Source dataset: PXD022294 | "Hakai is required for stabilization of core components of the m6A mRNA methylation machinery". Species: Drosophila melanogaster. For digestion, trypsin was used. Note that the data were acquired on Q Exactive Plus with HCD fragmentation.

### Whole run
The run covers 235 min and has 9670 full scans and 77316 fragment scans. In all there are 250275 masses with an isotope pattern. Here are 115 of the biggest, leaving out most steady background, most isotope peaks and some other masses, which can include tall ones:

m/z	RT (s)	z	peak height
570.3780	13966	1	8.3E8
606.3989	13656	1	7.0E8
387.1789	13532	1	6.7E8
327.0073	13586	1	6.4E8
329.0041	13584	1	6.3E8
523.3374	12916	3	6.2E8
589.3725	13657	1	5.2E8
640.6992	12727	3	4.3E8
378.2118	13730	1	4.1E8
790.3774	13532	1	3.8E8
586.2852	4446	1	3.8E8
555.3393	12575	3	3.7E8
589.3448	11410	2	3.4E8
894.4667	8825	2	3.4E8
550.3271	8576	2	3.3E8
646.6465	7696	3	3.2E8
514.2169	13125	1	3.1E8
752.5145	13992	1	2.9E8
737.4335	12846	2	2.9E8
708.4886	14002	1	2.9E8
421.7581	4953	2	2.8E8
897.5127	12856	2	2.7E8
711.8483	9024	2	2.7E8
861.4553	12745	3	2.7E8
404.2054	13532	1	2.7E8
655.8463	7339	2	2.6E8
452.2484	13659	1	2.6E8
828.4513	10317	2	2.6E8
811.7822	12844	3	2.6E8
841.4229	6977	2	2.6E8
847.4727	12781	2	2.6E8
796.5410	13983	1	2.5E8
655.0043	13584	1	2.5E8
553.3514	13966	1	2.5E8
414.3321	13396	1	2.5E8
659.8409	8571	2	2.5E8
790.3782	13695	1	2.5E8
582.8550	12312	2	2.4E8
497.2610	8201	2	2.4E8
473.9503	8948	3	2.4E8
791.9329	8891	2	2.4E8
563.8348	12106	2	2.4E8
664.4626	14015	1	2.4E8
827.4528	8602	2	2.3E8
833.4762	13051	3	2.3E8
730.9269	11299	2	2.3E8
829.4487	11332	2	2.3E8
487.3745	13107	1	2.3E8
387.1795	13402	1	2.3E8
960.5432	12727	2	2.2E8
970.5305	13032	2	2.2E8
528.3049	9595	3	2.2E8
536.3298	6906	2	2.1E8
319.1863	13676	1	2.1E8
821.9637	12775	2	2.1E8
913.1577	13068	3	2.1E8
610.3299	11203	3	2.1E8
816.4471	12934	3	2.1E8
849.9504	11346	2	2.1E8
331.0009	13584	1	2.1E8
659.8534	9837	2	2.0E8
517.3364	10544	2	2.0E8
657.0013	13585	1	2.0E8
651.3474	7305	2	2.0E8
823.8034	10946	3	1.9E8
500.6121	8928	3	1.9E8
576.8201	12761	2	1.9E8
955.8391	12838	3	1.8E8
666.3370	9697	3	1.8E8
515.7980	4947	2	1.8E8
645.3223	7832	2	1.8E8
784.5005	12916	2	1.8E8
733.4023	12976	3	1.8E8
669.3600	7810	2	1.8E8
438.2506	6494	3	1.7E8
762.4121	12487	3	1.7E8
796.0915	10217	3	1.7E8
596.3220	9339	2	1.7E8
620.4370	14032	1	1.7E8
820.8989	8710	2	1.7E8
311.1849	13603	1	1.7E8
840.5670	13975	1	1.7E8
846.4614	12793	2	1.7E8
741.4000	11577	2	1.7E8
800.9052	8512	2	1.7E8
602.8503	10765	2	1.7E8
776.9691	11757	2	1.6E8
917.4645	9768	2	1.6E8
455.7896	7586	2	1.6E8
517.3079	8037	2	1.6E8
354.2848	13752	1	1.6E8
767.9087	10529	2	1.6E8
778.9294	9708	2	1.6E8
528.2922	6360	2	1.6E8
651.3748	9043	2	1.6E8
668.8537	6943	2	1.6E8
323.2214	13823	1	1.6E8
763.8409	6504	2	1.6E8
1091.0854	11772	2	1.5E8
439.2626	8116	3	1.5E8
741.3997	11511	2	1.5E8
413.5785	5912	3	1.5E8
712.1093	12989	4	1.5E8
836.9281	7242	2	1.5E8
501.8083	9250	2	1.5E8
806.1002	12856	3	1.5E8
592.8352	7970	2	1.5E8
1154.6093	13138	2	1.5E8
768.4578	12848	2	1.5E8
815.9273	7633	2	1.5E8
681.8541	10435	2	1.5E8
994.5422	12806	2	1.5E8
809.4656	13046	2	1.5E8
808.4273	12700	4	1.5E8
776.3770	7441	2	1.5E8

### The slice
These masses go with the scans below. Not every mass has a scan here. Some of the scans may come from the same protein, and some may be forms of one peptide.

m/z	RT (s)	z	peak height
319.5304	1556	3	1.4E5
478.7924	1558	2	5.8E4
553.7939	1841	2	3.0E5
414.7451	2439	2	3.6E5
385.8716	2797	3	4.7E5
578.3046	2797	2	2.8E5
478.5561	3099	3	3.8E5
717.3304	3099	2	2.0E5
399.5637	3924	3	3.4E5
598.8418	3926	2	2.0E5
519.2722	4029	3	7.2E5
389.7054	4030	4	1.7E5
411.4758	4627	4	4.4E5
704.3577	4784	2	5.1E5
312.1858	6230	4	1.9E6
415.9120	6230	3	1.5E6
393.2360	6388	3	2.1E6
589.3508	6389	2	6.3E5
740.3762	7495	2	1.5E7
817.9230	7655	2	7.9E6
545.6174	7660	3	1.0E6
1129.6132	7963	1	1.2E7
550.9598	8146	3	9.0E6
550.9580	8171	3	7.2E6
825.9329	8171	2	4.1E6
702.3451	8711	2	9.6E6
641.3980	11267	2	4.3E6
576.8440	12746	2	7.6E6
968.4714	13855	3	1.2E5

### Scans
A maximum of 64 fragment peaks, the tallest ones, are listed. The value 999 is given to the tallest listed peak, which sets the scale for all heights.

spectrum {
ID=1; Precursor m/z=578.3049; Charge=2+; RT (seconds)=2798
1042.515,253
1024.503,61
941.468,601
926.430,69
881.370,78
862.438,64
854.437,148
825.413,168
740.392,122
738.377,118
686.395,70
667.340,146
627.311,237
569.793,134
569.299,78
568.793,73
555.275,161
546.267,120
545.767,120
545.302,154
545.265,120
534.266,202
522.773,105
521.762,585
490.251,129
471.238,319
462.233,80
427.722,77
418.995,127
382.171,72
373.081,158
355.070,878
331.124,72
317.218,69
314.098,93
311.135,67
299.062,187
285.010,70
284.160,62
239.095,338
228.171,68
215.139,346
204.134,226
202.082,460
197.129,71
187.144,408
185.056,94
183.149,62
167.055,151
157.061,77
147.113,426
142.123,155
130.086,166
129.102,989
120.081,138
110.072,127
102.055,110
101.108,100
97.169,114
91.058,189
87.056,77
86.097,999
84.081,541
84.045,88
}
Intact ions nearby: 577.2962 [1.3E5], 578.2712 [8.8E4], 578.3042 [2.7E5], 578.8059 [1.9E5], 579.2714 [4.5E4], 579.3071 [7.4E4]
Peak assignments: [(84.045, "imm(E-H2O)"), (84.081, "imm(K-NH3)"), (86.097, "imm(L/I)"), (87.056, "imm(N)"), (101.108, "imm(K)"), (102.055, "imm(E)"), (110.072, "imm(H)"), (129.102, "y1-H2O"), (130.086, "y1-NH3"), (147.113, "y1"), (187.144, "a2"), (197.129, "b2-H2O"), (202.082, "internal-SN"), (215.139, "b2"), (284.160, "b3-H2O"), (427.722, "y7^2"), (462.233, "y8-H2O^2"), (471.238, "y8^2"), (490.251, "y4"), (521.762, "y9^2"), (569.299, "prec-H2O^2"), (569.793, "prec-NH3^2"), (627.311, "y5"), (740.392, "y6"), (854.437, "y7"), (862.438, "b8-H2O"), (941.468, "y8"), (1024.503, "y9-H2O"), (1042.515, "y9")]
Peptide candidates:
  ITSNLHDVEK (0.99)
Source protein: Ectopic P granules protein 5 homolog (Epg5, Q9VE34)

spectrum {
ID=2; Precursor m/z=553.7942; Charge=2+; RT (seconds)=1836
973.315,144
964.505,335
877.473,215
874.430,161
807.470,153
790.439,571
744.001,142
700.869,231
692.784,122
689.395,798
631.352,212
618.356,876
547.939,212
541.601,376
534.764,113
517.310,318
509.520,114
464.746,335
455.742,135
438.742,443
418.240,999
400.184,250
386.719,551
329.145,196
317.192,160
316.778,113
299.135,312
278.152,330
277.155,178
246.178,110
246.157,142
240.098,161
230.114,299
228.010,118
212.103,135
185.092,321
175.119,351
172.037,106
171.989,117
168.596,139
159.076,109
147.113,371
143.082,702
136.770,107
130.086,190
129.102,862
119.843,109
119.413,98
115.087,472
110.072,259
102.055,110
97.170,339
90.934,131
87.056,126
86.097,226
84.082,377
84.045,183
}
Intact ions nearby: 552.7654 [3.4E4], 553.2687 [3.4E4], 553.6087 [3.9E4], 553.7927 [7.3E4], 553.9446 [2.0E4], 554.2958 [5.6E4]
Peak assignments: [(115.087, "a2"), (143.082, "b2"), (159.076, "internal-AS"), (175.119, "y1"), (212.103, "b3-H2O"), (230.114, "b3"), (246.157, "y2"), (299.135, "b4-H2O"), (317.192, "y3"), (386.719, "y8-H2O^2"), (400.184, "b5-H2O"), (418.240, "y4"), (517.310, "y5"), (618.356, "y6"), (689.395, "y7"), (790.439, "y8"), (877.473, "y9"), (964.505, "y10")]
Peptide candidates:
  AASSTATVTAAR (0.99)
Source protein: Over compensating males, isoform A (ocm, Q9W198)

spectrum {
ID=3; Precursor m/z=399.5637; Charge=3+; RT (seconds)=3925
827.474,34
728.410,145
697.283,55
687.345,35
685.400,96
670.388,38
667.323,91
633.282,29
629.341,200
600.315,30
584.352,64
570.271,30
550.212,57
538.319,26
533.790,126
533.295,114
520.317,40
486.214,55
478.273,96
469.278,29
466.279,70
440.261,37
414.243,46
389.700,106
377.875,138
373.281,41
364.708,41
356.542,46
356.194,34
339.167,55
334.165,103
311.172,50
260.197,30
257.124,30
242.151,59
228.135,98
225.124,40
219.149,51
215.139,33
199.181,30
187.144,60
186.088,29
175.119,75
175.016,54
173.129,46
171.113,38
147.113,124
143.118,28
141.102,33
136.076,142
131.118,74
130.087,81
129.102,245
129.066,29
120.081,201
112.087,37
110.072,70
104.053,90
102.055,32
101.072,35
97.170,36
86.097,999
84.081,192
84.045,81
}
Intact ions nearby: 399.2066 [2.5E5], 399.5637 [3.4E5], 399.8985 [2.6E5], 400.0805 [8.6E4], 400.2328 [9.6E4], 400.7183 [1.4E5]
Peak assignments: [(84.045, "imm(Q-NH3)"), (84.081, "imm(K-NH3)"), (86.097, "imm(L/I)"), (101.072, "imm(Q)"), (112.087, "imm(R-NH3)"), (129.066, "internal-GA"), (129.102, "y1-H2O"), (130.087, "y1-NH3"), (136.076, "imm(Y)"), (143.118, "internal-AV-CO"), (147.113, "y1"), (171.113, "internal-AV"), (186.088, "internal-QG"), (225.124, "b2-NH3"), (228.135, "internal-GAV"), (242.151, "b2"), (257.124, "internal-QGA"), (356.194, "y5-NH3^2"), (364.708, "y5^2"), (414.243, "y6^2"), (466.279, "y3"), (469.278, "b5"), (478.273, "y8^2"), (533.790, "y9-NH3^2"), (629.341, "y4"), (728.410, "y5"), (827.474, "y6")]
Peptide candidates:
  IQGAVVYYRK (0.99)
Source protein: Over compensating males, isoform A (ocm, Q9W198)

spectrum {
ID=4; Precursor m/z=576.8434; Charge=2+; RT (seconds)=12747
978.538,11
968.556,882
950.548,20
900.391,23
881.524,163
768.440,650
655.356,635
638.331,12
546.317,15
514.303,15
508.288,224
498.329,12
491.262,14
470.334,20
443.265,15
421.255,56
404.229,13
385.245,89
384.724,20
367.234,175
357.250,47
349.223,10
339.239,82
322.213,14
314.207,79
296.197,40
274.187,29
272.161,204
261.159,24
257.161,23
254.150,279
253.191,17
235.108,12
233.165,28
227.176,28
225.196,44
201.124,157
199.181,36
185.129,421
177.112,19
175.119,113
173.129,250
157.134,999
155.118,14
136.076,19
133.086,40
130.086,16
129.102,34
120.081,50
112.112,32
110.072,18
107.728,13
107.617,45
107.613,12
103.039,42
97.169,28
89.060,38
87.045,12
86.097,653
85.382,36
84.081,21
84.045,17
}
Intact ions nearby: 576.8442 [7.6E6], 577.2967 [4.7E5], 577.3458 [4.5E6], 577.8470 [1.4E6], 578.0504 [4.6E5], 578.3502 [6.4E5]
Peak assignments: [(86.097, "imm(L/I)"), (120.081, "imm(F)"), (157.134, "a2"), (173.129, "internal-IS-CO"), (175.119, "y1"), (185.129, "b2"), (199.181, "internal-IL-CO"), (201.124, "internal-IS"), (227.176, "internal-IL"), (233.165, "internal-LF-CO"), (235.108, "internal-FS"), (254.150, "b3-H2O"), (257.161, "y2-NH3"), (261.159, "internal-LF"), (272.161, "b3"), (274.187, "y2"), (296.197, "internal-ISI-H2O"), (314.207, "internal-ISI"), (357.250, "a4"), (367.234, "b4-H2O"), (384.724, "y6^2"), (385.245, "b4"), (404.229, "y3-NH3"), (421.255, "y3"), (470.334, "a5"), (491.262, "y4-NH3"), (498.329, "b5"), (508.288, "y4"), (638.331, "y5-NH3"), (655.356, "y5"), (768.440, "y6"), (881.524, "y7"), (950.548, "y8-H2O"), (968.556, "y8")]
Peptide candidates:
  AISILFSFVR (0.99)
Source protein: Ectopic P granules protein 5 homolog (Epg5, Q9VE34)

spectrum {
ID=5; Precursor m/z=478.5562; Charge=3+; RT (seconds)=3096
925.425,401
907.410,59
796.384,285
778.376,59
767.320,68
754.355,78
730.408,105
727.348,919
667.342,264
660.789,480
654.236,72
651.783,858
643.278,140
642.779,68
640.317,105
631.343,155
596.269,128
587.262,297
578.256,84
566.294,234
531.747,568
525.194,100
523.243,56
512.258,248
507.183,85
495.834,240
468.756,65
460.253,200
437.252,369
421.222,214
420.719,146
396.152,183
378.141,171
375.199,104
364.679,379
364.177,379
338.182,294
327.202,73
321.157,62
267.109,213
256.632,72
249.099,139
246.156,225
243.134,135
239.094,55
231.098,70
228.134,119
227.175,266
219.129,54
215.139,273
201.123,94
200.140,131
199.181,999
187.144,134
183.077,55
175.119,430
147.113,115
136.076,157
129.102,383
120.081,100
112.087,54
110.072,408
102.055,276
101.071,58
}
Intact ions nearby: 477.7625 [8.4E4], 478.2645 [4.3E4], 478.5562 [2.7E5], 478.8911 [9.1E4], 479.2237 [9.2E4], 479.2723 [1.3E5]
Peak assignments: [(102.055, "imm(E)"), (110.072, "imm(H)"), (112.087, "imm(R-NH3)"), (136.076, "imm(Y)"), (175.119, "y1"), (215.139, "a2"), (219.129, "y3^2"), (231.098, "internal-ET"), (243.134, "b2"), (249.099, "internal-EH-H2O"), (267.109, "internal-EH"), (321.157, "y2-NH3"), (338.182, "y2"), (378.141, "internal-EEH-H2O"), (396.152, "internal-EEH"), (437.252, "y3"), (525.194, "internal-EEHE"), (531.747, "y8^2"), (566.294, "y4"), (587.262, "y9-H2O^2"), (596.269, "y9^2"), (651.783, "y10-H2O^2"), (660.789, "y10^2"), (667.342, "y5"), (767.320, "b6"), (778.376, "y6-H2O"), (796.384, "y6"), (907.410, "y7-H2O"), (925.425, "y7")]
Peptide candidates:
  IEEHEETEVYR (0.99)
Source protein: Over compensating males, isoform A (ocm, Q9W198)

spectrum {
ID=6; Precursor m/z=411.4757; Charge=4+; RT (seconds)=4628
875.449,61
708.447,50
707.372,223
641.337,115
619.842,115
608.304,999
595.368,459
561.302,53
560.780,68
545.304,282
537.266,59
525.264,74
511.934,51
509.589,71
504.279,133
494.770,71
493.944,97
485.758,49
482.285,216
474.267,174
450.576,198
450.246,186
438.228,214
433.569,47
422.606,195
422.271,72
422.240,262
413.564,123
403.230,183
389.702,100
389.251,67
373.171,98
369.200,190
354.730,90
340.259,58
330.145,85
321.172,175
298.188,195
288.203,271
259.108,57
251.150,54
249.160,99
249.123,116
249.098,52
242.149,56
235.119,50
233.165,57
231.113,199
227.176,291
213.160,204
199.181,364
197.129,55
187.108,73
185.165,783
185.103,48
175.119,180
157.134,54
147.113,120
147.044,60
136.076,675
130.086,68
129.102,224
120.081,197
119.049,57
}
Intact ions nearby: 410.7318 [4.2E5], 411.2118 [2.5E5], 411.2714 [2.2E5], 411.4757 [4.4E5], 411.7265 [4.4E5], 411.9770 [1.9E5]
Peak assignments: [(136.076, "imm(Y)"), (175.119, "y1"), (249.160, "a2"), (321.172, "y5^2"), (389.251, "y3"), (389.702, "y6^2"), (413.564, "y10^3"), (438.228, "y7^2"), (493.944, "y12^3"), (494.770, "y8^2"), (504.279, "y4"), (561.302, "b9-H2O^2"), (619.842, "y10^2"), (641.337, "y5"), (875.449, "y7")]
Peptide candidates:
  YLQHILPHHDITR (0.99)
Source protein: Over compensating males, isoform A (ocm, Q9W198)

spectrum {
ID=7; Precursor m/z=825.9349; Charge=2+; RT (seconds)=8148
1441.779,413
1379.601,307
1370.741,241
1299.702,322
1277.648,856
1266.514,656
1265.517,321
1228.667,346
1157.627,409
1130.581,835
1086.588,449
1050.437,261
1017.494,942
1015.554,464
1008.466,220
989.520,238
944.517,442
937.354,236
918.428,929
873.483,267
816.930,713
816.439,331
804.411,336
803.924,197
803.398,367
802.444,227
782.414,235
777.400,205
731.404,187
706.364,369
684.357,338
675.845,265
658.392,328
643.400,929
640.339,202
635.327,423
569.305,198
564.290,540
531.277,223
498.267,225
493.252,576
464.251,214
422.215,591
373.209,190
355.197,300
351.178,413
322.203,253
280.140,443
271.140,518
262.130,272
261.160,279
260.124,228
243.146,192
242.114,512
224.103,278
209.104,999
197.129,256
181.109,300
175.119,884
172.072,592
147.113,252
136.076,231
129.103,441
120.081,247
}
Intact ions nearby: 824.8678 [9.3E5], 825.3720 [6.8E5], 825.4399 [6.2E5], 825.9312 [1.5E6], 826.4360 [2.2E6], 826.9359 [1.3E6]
Peak assignments: [(129.103, "y1-H2O"), (147.113, "y1"), (181.109, "a2"), (209.104, "b2"), (262.130, "b3-H2O"), (280.140, "b3"), (351.178, "b4"), (422.215, "b5"), (464.251, "y12-NH3^2"), (493.252, "b6"), (531.277, "b14^2"), (564.290, "b7"), (635.327, "b8"), (706.364, "b9"), (731.404, "y9"), (777.400, "b10"), (802.444, "y10"), (816.439, "prec-H2O^2"), (816.930, "prec-NH3^2"), (873.483, "y11"), (944.517, "y12"), (1015.554, "y13"), (1086.588, "y14"), (1157.627, "y15"), (1228.667, "y16"), (1299.702, "y17"), (1370.741, "y18"), (1441.779, "y19")]
Peptide candidates:
  HAAAAAAAAAAAAAAAAASAK isolated at M+1 (0.90)
Source protein: Over compensating males, isoform A (ocm, Q9W198)

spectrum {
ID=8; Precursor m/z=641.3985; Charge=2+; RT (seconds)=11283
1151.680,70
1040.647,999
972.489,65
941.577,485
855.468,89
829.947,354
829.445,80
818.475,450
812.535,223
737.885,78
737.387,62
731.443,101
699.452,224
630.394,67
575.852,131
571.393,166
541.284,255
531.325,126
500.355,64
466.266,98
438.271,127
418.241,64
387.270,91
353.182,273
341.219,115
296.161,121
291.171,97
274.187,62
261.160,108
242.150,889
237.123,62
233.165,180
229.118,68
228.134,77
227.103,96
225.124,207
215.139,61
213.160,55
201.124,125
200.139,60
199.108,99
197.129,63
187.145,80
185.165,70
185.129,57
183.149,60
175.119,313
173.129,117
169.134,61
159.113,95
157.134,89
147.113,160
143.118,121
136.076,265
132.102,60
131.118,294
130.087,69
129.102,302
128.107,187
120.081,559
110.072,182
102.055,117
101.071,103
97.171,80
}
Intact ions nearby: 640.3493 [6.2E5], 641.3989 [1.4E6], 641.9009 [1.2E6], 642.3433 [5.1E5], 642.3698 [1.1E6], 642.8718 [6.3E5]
Peak assignments: [(101.071, "imm(Q)"), (102.055, "imm(E)"), (175.119, "y1"), (225.124, "b2-NH3"), (242.150, "b2"), (274.187, "y2"), (341.219, "b3"), (387.270, "y3"), (500.355, "y4"), (571.393, "y5"), (575.852, "y10-H2O^2"), (699.452, "y6"), (812.535, "y7"), (941.577, "y8"), (1040.647, "y9"), (1151.680, "y10-NH3")]
Peptide candidates:
  IQVELQALLVR (0.99)
Source protein: Ectopic P granules protein 5 homolog (Epg5, Q9VE34)

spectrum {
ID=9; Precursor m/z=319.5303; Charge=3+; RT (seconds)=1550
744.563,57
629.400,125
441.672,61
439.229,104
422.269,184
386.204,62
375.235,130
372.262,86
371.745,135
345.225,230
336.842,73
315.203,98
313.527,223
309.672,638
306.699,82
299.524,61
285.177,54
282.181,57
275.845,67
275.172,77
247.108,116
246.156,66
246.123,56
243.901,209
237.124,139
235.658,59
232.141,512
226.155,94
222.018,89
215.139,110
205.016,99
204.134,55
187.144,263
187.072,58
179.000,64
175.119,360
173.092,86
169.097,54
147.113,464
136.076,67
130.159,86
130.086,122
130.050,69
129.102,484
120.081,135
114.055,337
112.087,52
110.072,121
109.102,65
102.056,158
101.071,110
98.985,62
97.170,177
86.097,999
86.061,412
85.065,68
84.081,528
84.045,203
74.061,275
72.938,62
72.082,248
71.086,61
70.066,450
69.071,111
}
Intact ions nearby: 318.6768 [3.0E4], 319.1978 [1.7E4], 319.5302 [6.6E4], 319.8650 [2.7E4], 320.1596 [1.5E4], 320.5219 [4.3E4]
Peak assignments: [(70.066, "imm(P)"), (74.061, "y1^2"), (84.045, "imm(E-H2O)"), (84.081, "imm(K-NH3)"), (86.061, "a1"), (86.097, "imm(L/I)"), (102.056, "imm(E)"), (114.055, "b1"), (129.102, "y1-H2O"), (130.086, "y1-NH3"), (147.113, "y1"), (313.527, "prec-H2O^3"), (315.203, "y5^2"), (371.745, "y6^2"), (372.262, "y3"), (422.269, "y7^2"), (629.400, "y5")]
Peptide candidates:
  [Acetyl]-ATLEKPKK (0.95)
Source protein: Ectopic P granules protein 5 homolog (Epg5, Q9VE34)

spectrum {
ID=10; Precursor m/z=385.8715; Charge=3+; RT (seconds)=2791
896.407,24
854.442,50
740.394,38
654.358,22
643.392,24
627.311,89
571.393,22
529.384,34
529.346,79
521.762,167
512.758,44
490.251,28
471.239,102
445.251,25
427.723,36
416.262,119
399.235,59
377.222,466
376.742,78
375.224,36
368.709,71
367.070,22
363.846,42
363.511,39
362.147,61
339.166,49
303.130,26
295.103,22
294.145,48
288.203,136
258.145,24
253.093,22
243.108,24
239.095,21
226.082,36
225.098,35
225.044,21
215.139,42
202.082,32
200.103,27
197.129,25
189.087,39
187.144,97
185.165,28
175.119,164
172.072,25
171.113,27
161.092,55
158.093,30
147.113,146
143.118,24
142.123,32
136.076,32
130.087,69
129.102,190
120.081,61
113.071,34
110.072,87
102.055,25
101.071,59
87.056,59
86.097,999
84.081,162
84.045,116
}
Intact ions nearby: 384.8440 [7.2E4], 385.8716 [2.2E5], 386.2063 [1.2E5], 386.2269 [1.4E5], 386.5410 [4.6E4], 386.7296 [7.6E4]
Same neutral mass as scan 1, in a different charge state and at about the same time. Shared peaks include scan 1's y1, y4, y5, y6, y7, y7^2, y8^2 and y9^2.
Peak assignments: [(84.045, "imm(E-H2O)"), (84.081, "imm(K-NH3)"), (86.097, "imm(L/I)"), (87.056, "imm(N)"), (102.055, "imm(E)"), (110.072, "imm(H)"), (129.102, "y1-H2O"), (130.087, "y1-NH3"), (147.113, "y1"), (161.092, "internal-TS-CO"), (187.144, "a2"), (189.087, "internal-TS"), (197.129, "b2-H2O"), (202.082, "internal-SN"), (215.139, "b2"), (225.098, "internal-HD-CO"), (253.093, "internal-HD"), (258.145, "y2-H2O"), (303.130, "internal-TSN"), (375.224, "y3"), (427.723, "y7^2"), (471.239, "y8^2"), (490.251, "y4"), (512.758, "y9-H2O^2"), (521.762, "y9^2"), (627.311, "y5"), (740.394, "y6"), (854.442, "y7")]
Peptide candidates:
  ITSNLHDVEK (0.99)
Source protein: Ectopic P granules protein 5 homolog (Epg5, Q9VE34)

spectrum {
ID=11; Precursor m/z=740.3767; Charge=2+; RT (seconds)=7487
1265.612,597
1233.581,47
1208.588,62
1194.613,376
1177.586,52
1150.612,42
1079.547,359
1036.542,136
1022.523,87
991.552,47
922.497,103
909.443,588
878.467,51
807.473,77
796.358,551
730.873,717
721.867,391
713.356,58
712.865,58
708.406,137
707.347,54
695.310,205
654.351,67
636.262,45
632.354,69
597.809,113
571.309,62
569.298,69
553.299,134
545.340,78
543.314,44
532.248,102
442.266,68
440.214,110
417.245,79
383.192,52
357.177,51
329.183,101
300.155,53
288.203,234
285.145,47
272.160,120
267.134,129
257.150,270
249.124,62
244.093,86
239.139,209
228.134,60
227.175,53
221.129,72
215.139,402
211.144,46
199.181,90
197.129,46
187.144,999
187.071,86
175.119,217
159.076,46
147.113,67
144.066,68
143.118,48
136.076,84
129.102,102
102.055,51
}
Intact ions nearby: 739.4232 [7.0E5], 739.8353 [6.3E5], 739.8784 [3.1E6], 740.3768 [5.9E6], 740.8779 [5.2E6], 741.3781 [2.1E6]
Peak assignments: [(102.055, "imm(E)"), (136.076, "imm(Y)"), (159.076, "internal-GE-CO"), (175.119, "y1"), (187.071, "internal-GE"), (187.144, "a2"), (197.129, "b2-H2O"), (199.181, "internal-LL-CO"), (215.139, "b2"), (227.175, "internal-LL"), (244.093, "internal-NE"), (272.160, "b3"), (300.155, "internal-IGE"), (357.177, "internal-IGEG"), (383.192, "b4-H2O"), (440.214, "b5-H2O"), (532.248, "y4"), (543.314, "a6"), (553.299, "b6-H2O"), (571.309, "b6"), (695.310, "y5"), (796.358, "y6"), (909.443, "y7"), (1022.523, "y8"), (1079.547, "y9"), (1208.588, "y10"), (1265.612, "y11")]
Peptide candidates:
  TIGEGLLTYNNER (0.99)
Source protein: Ectopic P granules protein 5 homolog (Epg5, Q9VE34)

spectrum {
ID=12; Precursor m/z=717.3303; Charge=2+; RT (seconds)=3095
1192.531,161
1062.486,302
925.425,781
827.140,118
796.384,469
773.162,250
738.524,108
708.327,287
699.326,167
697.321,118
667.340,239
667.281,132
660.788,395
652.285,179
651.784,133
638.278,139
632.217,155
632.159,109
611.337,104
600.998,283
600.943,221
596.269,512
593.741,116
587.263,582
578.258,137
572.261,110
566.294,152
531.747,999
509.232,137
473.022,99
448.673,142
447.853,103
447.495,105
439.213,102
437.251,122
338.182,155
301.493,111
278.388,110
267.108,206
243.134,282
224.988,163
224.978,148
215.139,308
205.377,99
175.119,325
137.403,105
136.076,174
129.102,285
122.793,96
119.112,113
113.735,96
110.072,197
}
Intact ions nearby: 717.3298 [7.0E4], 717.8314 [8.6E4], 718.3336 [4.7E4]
Same neutral mass as scan 5, at another charge and at about the same time. Recurring here: that scan's y3, y4, y5, y6, y7, y8^2, y9^2 and y10^2.
Peak assignments: [(110.072, "imm(H)"), (136.076, "imm(Y)"), (175.119, "y1"), (215.139, "a2"), (243.134, "b2"), (267.108, "internal-EH"), (338.182, "y2"), (437.251, "y3"), (509.232, "b4"), (531.747, "y8^2"), (566.294, "y4"), (587.263, "y9-H2O^2"), (596.269, "y9^2"), (638.278, "b5"), (651.784, "y10-H2O^2"), (652.285, "y10-H2O^2 M+1"), (660.788, "y10^2"), (667.340, "y5"), (708.327, "prec-H2O^2"), (796.384, "y6"), (925.425, "y7"), (1062.486, "y8")]
Peptide candidates:
  IEEHEETEVYR (0.99)
Source protein: Over compensating males, isoform A (ocm, Q9W198)

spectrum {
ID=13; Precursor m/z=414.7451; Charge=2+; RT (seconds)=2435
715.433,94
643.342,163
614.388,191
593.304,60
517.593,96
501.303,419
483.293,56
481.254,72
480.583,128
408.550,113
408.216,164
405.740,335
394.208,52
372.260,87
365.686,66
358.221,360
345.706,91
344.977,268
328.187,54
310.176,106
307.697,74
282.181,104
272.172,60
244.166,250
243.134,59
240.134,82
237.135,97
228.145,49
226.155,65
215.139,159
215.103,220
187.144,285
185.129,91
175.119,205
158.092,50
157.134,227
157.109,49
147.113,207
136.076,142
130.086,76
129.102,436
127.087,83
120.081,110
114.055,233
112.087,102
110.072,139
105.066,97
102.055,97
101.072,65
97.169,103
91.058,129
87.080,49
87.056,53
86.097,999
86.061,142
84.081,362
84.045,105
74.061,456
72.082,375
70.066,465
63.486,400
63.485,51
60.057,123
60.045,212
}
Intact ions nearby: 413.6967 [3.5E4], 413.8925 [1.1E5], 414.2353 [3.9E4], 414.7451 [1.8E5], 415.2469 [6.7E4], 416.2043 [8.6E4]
Relative to scan 9, this peptide measures about 128.09 Da lighter. Shared peaks include scan 9's b1 and y1. Moved by the same mass, divided by the ion's charge: scan 9's y3 to 244.166 (y2 here), y5 to 501.303 (y4 here), y6^2 to 307.697 (y5^2 here), y7^2 to 358.221 (y6^2 here).
Peak assignments: [(70.066, "imm(P)"), (74.061, "imm(T)"), (84.045, "imm(E-H2O)"), (84.081, "imm(K-NH3)"), (86.061, "a1"), (86.097, "imm(L/I)"), (102.055, "imm(E)"), (114.055, "b1"), (129.102, "y1-H2O"), (130.086, "y1-NH3"), (147.113, "y1"), (187.144, "internal-TL-CO"), (215.103, "b2"), (215.139, "internal-TL"), (226.155, "y2-H2O"), (243.134, "internal-LE"), (244.166, "y2"), (307.697, "y5^2"), (310.176, "b3-H2O"), (328.187, "b3"), (358.221, "y6^2"), (372.260, "y3"), (405.740, "prec-H2O^2"), (483.293, "y4-H2O"), (501.303, "y4"), (614.388, "y5"), (715.433, "y6")]
Peptide candidates:
  [Acetyl]-ATLEKPK (0.99)
Source protein: Ectopic P granules protein 5 homolog (Epg5, Q9VE34)

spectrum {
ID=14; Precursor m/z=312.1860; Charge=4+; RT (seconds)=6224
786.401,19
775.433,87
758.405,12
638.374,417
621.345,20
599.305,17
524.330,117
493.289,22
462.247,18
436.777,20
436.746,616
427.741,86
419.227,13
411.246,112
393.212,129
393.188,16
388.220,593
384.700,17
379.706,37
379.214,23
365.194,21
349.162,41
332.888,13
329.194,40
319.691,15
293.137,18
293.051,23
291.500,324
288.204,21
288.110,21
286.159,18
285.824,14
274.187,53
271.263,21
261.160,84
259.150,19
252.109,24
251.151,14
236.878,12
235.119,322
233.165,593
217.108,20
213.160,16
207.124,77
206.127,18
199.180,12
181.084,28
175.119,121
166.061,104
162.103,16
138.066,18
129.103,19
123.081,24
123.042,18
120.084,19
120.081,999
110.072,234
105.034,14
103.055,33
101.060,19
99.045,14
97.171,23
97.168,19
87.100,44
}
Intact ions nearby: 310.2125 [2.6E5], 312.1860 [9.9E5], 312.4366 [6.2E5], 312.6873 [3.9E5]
Peak assignments: [(110.072, "imm(H)"), (120.081, "imm(F)"), (175.119, "y1"), (206.127, "y3^2"), (207.124, "internal-PH-CO"), (233.165, "a2"), (235.119, "internal-PH"), (251.151, "internal-IH"), (252.109, "internal-HN"), (259.150, "y6^3"), (261.160, "b2"), (274.187, "y2"), (291.500, "y7^3"), (319.691, "y5^2"), (329.194, "y8^3"), (349.162, "internal-PHN"), (365.194, "internal-HNI"), (379.706, "y6-NH3^2"), (388.220, "y6^2"), (411.246, "y3"), (436.746, "y7^2"), (462.247, "internal-LPHN"), (493.289, "y8^2"), (524.330, "y4"), (599.305, "internal-PHNIH"), (621.345, "y5-NH3"), (638.374, "y5"), (758.405, "y6-NH3"), (775.433, "y6")]
Peptide candidates:
  LFLPHNIHVR (0.99)
Source protein: Ectopic P granules protein 5 homolog (Epg5, Q9VE34)

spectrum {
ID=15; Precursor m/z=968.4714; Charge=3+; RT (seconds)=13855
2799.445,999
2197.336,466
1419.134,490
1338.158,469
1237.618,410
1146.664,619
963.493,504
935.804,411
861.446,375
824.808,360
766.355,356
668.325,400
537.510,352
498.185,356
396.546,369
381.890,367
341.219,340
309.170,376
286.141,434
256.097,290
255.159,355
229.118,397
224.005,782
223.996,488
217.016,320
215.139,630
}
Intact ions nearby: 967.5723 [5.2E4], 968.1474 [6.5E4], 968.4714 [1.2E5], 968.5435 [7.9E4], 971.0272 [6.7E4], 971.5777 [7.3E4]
Peak assignments: none made
Peptide candidates: no reliable match

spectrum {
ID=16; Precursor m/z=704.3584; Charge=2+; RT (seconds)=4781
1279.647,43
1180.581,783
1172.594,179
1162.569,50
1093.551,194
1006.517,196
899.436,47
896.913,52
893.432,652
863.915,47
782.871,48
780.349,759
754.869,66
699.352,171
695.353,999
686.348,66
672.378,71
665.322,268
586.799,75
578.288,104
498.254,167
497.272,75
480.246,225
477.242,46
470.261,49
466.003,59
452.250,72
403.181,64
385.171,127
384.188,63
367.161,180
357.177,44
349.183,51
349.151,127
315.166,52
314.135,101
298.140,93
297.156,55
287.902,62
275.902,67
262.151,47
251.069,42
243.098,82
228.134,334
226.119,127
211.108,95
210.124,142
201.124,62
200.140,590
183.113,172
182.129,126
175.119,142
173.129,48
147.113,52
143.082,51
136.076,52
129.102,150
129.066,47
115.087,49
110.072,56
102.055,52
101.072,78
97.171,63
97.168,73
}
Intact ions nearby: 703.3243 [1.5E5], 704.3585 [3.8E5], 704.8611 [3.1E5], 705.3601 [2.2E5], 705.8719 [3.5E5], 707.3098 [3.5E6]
Peak assignments: [(101.072, "a1"), (173.129, "internal-SL-CO"), (175.119, "y1"), (183.113, "internal-SL-H2O"), (200.140, "a2"), (201.124, "internal-SL"), (210.124, "b2-H2O"), (211.108, "b2-NH3"), (228.134, "b2"), (262.151, "y2"), (297.156, "b3-H2O"), (298.140, "b3-NH3"), (315.166, "b3"), (349.183, "y3"), (384.188, "b4-H2O"), (385.171, "b4-NH3"), (477.242, "y4"), (497.272, "b5-H2O"), (498.254, "b5-NH3"), (578.288, "y5"), (665.322, "y6"), (695.353, "prec-H2O^2"), (780.349, "y7"), (893.432, "y8"), (1006.517, "y9"), (1093.551, "y10"), (1162.569, "y11-H2O"), (1180.581, "y11"), (1279.647, "y12")]
Peptide candidates:
  QVSSLIDSTQSSR (0.99)
Source protein: Ectopic P granules protein 5 homolog (Epg5, Q9VE34)

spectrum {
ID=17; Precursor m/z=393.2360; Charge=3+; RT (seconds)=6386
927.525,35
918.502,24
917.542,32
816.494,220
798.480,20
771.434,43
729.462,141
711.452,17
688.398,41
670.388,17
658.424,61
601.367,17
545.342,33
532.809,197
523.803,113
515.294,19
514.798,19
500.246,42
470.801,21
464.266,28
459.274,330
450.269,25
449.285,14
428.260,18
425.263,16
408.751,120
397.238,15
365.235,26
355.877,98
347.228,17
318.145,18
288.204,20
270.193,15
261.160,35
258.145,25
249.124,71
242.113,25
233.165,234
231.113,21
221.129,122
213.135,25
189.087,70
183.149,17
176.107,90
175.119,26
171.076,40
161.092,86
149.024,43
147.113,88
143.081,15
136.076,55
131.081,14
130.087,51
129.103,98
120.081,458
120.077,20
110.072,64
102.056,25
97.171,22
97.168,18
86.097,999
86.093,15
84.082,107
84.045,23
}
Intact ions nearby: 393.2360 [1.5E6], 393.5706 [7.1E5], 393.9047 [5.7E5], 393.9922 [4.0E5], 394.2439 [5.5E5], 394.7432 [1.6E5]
Peak assignments: [(84.045, "imm(E-H2O)"), (84.082, "imm(K-NH3)"), (86.097, "imm(L/I)"), (102.056, "imm(E)"), (120.081, "imm(F)"), (129.103, "y1-H2O"), (130.087, "y1-NH3"), (147.113, "y1"), (161.092, "internal-TS-CO"), (171.076, "internal-TS-H2O"), (189.087, "internal-TS"), (221.129, "internal-FT-CO"), (231.113, "internal-FT-H2O"), (233.165, "a2"), (249.124, "internal-FT"), (258.145, "y2-H2O"), (261.160, "b2"), (270.193, "internal-LR"), (365.235, "y6^2"), (408.751, "y7^2"), (428.260, "internal-SALR"), (450.269, "y8-H2O^2"), (459.274, "y8^2"), (523.803, "y9-H2O^2"), (532.809, "y9^2"), (545.342, "y4"), (658.424, "y5"), (711.452, "y6-H2O"), (729.462, "y6"), (798.480, "y7-H2O"), (816.494, "y7"), (917.542, "y8")]
Peptide candidates:
  IFTSALRIEK (0.99)
Source protein: Ectopic P granules protein 5 homolog (Epg5, Q9VE34)

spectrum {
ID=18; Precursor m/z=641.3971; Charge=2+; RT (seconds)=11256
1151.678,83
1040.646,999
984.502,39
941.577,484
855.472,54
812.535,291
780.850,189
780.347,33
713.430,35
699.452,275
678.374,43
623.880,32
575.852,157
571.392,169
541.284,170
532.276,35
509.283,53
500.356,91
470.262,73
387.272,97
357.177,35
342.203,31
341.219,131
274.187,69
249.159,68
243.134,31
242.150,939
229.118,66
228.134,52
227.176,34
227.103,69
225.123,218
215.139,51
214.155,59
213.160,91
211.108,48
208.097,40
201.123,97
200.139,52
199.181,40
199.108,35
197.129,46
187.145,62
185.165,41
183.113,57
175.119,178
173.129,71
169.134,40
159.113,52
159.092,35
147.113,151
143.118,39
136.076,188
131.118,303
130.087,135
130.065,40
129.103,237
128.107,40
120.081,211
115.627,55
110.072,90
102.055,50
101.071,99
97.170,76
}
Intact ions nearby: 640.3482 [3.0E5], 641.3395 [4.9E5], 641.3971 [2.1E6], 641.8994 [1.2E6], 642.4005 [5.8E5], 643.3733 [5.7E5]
The same precursor as scan 8 and at about the same time. Recurring here: scan 8's y2, y3, y4, y5, y6, y7, y8 and y9.
Peak assignments: [(101.071, "imm(Q)"), (102.055, "imm(E)"), (175.119, "y1"), (185.165, "internal-LV-CO"), (199.181, "internal-LL-CO"), (200.139, "internal-QV-CO"), (201.123, "internal-VE-CO"), (211.108, "internal-VE-H2O"), (213.160, "internal-LV"), (214.155, "a2"), (215.139, "internal-EL-CO"), (225.123, "b2-NH3"), (227.176, "internal-LL"), (228.134, "internal-QV"), (229.118, "internal-VE"), (242.150, "b2"), (243.134, "internal-EL"), (274.187, "y2"), (341.219, "b3"), (342.203, "internal-VEL"), (357.177, "internal-QVE"), (387.272, "y3"), (470.262, "b4"), (500.356, "y4"), (571.392, "y5"), (575.852, "y10-H2O^2"), (699.452, "y6"), (812.535, "y7"), (941.577, "y8"), (1040.646, "y9"), (1151.678, "y10-NH3")]
Peptide candidates:
  IQVELQALLVR (0.99)
Source protein: Ectopic P granules protein 5 homolog (Epg5, Q9VE34)

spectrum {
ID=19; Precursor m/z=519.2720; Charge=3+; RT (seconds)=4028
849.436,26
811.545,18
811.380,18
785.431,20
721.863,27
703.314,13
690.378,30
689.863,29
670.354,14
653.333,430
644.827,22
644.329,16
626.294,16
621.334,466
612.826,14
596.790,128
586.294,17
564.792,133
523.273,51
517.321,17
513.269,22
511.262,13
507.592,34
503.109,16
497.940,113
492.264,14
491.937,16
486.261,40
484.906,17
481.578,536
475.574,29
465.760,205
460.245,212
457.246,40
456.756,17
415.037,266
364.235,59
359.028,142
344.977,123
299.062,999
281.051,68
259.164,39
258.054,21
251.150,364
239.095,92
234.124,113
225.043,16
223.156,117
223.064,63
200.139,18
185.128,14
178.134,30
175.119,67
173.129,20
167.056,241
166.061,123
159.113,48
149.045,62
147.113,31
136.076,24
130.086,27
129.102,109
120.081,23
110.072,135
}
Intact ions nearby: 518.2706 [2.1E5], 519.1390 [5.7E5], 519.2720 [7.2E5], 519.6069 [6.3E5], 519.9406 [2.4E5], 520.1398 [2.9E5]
Peak assignments: [(110.072, "imm(H)"), (175.119, "y1"), (223.156, "a2"), (251.150, "b2"), (259.164, "y4^2"), (364.235, "b3"), (456.756, "y8-H2O^2"), (457.246, "y8-NH3^2"), (465.760, "y8^2"), (481.578, "y12^3"), (497.940, "prec-CH4SO^3"), (513.269, "prec-H2O^3"), (517.321, "y4"), (523.273, "y9^2"), (564.792, "y10-CH4SO^2"), (596.790, "y10^2"), (621.334, "y11-CH4SO^2"), (626.294, "b5"), (644.329, "y11-H2O^2"), (644.827, "y11-H2O^2 M+1"), (653.333, "y11^2"), (689.863, "y12-CH4SO^2"), (721.863, "y12^2"), (785.431, "y7-NH3"), (811.380, "b7")]
Peptide candidates:
  LHLM[Oxidation]DQGVESVRR (0.99)
Source protein: Ectopic P granules protein 5 homolog (Epg5, Q9VE34)

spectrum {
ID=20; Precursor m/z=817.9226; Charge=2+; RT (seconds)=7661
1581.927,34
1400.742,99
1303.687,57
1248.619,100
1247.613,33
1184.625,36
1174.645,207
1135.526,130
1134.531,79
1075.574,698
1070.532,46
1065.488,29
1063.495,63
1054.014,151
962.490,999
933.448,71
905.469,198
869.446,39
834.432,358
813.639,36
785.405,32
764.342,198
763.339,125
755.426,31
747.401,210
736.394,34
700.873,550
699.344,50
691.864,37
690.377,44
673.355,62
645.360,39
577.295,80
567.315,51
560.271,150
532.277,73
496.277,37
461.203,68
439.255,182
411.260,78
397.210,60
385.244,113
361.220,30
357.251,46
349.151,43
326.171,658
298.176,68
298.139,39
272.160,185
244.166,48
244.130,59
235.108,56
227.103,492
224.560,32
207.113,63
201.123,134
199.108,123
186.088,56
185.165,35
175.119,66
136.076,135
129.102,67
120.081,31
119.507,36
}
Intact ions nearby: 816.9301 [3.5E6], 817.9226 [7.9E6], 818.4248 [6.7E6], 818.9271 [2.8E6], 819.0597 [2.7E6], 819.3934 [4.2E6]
Peak assignments: [(136.076, "imm(Y)"), (175.119, "y1"), (199.108, "internal-PE-CO"), (201.123, "internal-IS"), (207.113, "a2"), (227.103, "internal-PE"), (235.108, "b2"), (298.139, "internal-APE"), (326.171, "internal-PEV"), (361.220, "y3"), (397.210, "internal-APEV"), (439.255, "internal-PEVI"), (461.203, "b4"), (496.277, "internal-PEVIG"), (532.277, "a5"), (560.271, "b5"), (567.315, "internal-PEVIGA"), (577.295, "y5"), (645.360, "a6"), (673.355, "b6"), (690.377, "y6"), (691.864, "y14-H2O^2"), (700.873, "y14^2"), (736.394, "y15^2"), (747.401, "y7"), (834.432, "y8"), (905.469, "y9"), (962.490, "y10"), (1075.574, "y11"), (1174.645, "y12"), (1303.687, "y13"), (1400.742, "y14")]
Peptide candidates:
  YAPEVIGASGISESVR (0.99)
Source protein: Ectopic P granules protein 5 homolog (Epg5, Q9VE34)

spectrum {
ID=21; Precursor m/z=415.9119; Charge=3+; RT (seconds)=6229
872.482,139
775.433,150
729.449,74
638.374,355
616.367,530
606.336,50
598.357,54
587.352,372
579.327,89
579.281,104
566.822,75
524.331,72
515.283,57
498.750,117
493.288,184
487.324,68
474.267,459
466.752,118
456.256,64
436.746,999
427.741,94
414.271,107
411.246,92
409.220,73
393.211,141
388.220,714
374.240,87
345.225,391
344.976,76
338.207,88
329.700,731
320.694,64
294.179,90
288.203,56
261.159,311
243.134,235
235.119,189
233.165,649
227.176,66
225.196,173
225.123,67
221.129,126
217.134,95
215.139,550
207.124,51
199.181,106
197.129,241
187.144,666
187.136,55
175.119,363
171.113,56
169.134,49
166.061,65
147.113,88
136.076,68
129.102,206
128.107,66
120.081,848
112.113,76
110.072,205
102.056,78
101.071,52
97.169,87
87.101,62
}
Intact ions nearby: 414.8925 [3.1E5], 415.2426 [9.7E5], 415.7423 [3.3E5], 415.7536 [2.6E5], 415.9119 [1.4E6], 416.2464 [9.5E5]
The same neutral mass as scan 14, at another charge and at about the same time. The peaks in common include that scan's y1, y3, y4, y5, y6, y6^2, y7^2 and y8^2.
Peak assignments: [(110.072, "imm(H)"), (120.081, "imm(F)"), (175.119, "y1"), (207.124, "internal-PH-CO"), (233.165, "a2"), (235.119, "internal-PH"), (261.159, "b2"), (374.240, "b3"), (388.220, "y6^2"), (411.246, "y3"), (436.746, "y7^2"), (493.288, "y8^2"), (524.331, "y4"), (566.822, "y9^2"), (638.374, "y5"), (775.433, "y6"), (872.482, "y7")]
Peptide candidates:
  LFLPHNIHVR (0.99)
Source protein: Ectopic P granules protein 5 homolog (Epg5, Q9VE34)

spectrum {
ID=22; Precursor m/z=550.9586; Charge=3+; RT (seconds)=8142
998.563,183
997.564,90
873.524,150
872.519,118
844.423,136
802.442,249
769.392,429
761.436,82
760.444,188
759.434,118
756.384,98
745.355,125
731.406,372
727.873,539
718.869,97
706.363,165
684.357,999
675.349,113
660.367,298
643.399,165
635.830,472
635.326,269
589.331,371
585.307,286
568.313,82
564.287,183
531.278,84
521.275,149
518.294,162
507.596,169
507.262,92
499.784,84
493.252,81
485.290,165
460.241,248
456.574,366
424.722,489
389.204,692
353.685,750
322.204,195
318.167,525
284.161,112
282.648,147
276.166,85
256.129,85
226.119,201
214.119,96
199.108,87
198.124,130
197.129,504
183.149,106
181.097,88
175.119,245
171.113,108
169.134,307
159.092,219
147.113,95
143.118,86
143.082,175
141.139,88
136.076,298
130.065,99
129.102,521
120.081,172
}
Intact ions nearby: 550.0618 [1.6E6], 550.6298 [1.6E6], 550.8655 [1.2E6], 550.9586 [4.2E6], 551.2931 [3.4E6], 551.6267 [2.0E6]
Peak assignments: [(129.102, "y1-H2O"), (147.113, "y1"), (214.119, "internal-AAA"), (282.648, "b7^2"), (318.167, "b8^2"), (353.685, "b9^2"), (389.204, "b10^2"), (424.722, "b11^2"), (460.241, "b12^2"), (493.252, "b6"), (518.294, "y6"), (531.278, "b14^2"), (564.287, "b7"), (589.331, "y7"), (635.326, "b8"), (660.367, "y8"), (706.363, "b9"), (731.406, "y9"), (802.442, "y10")]
Peptide candidates:
  HAAAAAAAAAAAAAAAAASAK isolated at M+1 (0.90)
Source protein: Over compensating males, isoform A (ocm, Q9W198)

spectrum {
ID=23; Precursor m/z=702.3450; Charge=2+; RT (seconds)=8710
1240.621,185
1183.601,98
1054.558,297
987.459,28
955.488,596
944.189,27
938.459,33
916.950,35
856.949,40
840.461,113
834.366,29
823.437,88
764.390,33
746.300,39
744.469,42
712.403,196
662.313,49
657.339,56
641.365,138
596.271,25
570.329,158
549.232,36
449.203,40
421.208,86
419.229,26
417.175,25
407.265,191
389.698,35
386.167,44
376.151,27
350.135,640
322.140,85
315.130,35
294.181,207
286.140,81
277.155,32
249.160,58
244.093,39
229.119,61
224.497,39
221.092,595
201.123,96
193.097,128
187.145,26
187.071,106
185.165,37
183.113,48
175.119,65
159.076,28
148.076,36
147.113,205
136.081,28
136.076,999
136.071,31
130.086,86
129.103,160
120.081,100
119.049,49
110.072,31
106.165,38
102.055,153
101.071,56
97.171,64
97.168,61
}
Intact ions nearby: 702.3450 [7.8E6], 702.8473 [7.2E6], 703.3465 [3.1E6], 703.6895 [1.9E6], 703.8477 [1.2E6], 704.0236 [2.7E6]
Peak assignments: [(101.071, "imm(Q)"), (102.055, "imm(E)"), (120.081, "imm(F)"), (129.103, "y1-H2O"), (130.086, "y1-NH3"), (136.076, "imm(Y)"), (147.113, "y1"), (159.076, "internal-GE-CO"), (187.071, "internal-GE"), (193.097, "a2"), (201.123, "internal-EV-CO"), (221.092, "b2"), (229.119, "internal-EV"), (244.093, "internal-DQ"), (277.155, "y2-NH3"), (286.140, "internal-GEV"), (294.181, "y2"), (315.130, "internal-DQA"), (322.140, "a3"), (350.135, "b3"), (386.167, "internal-DQAA"), (407.265, "y3"), (419.229, "internal-AAYL"), (421.208, "a4"), (449.203, "b4"), (570.329, "y4"), (641.365, "y5"), (712.403, "y6"), (746.300, "b7-NH3"), (823.437, "y7-NH3"), (834.366, "b8"), (840.461, "y7"), (938.459, "y8-NH3"), (955.488, "y8"), (1054.558, "y9"), (1183.601, "y10"), (1240.621, "y11")]
Peptide candidates:
  YGEVDQAAYLFK (0.99)
Source protein: Ectopic P granules protein 5 homolog (Epg5, Q9VE34)

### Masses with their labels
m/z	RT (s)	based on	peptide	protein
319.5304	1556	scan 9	[Acetyl]-ATLEKPKK	Epg5
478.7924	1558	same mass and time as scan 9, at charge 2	[Acetyl]-ATLEKPKK	Epg5
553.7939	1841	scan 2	AASSTATVTAAR	ocm
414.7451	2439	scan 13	[Acetyl]-ATLEKPK	Epg5
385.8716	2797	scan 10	ITSNLHDVEK	Epg5
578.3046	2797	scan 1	ITSNLHDVEK	Epg5
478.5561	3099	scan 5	IEEHEETEVYR	ocm
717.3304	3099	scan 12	IEEHEETEVYR	ocm
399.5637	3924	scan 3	IQGAVVYYRK	ocm
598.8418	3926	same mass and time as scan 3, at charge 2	IQGAVVYYRK	ocm
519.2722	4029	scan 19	LHLM[Oxidation]DQGVESVRR	Epg5
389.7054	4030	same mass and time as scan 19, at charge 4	LHLM[Oxidation]DQGVESVRR	Epg5
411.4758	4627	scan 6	YLQHILPHHDITR	ocm
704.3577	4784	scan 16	QVSSLIDSTQSSR	Epg5
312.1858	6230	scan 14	LFLPHNIHVR	Epg5
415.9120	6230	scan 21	LFLPHNIHVR	Epg5
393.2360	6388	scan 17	IFTSALRIEK	Epg5
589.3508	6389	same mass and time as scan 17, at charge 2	IFTSALRIEK	Epg5
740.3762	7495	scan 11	TIGEGLLTYNNER	Epg5
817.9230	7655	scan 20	YAPEVIGASGISESVR	Epg5
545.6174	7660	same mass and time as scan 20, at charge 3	YAPEVIGASGISESVR	Epg5
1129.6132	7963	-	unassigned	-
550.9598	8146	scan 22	HAAAAAAAAAAAAAAAAASAK isolated at M+1	ocm
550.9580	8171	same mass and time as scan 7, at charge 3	HAAAAAAAAAAAAAAAAASAK isolated at M+1	ocm
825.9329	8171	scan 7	HAAAAAAAAAAAAAAAAASAK isolated at M+1	ocm
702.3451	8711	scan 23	YGEVDQAAYLFK	Epg5
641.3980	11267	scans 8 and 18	IQVELQALLVR	Epg5
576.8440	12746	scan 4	AISILFSFVR	Epg5
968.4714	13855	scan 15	unassigned	-

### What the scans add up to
- Scans 1, 4, 8, 9, 10, 11, 13, 14, 16, 17, 18, 19, 20, 21 and 23: 12 peptides of Ectopic P granules protein 5 homolog (Epg5, Q9VE34). These scans cover residues 2-9, 204-213, 332-341, 499-508, 538-550, 591-601, 751-762, 813-822, 834-862 and 878-890 of its 2455 residues.
- Scans 2, 3, 5, 6, 7, 12 and 22: 5 peptides of Over compensating males, isoform A (ocm, Q9W198). These scans cover residues 109-119, 583-595, 914-934, 1148-1157 and 1934-1945 of its 2175 residues.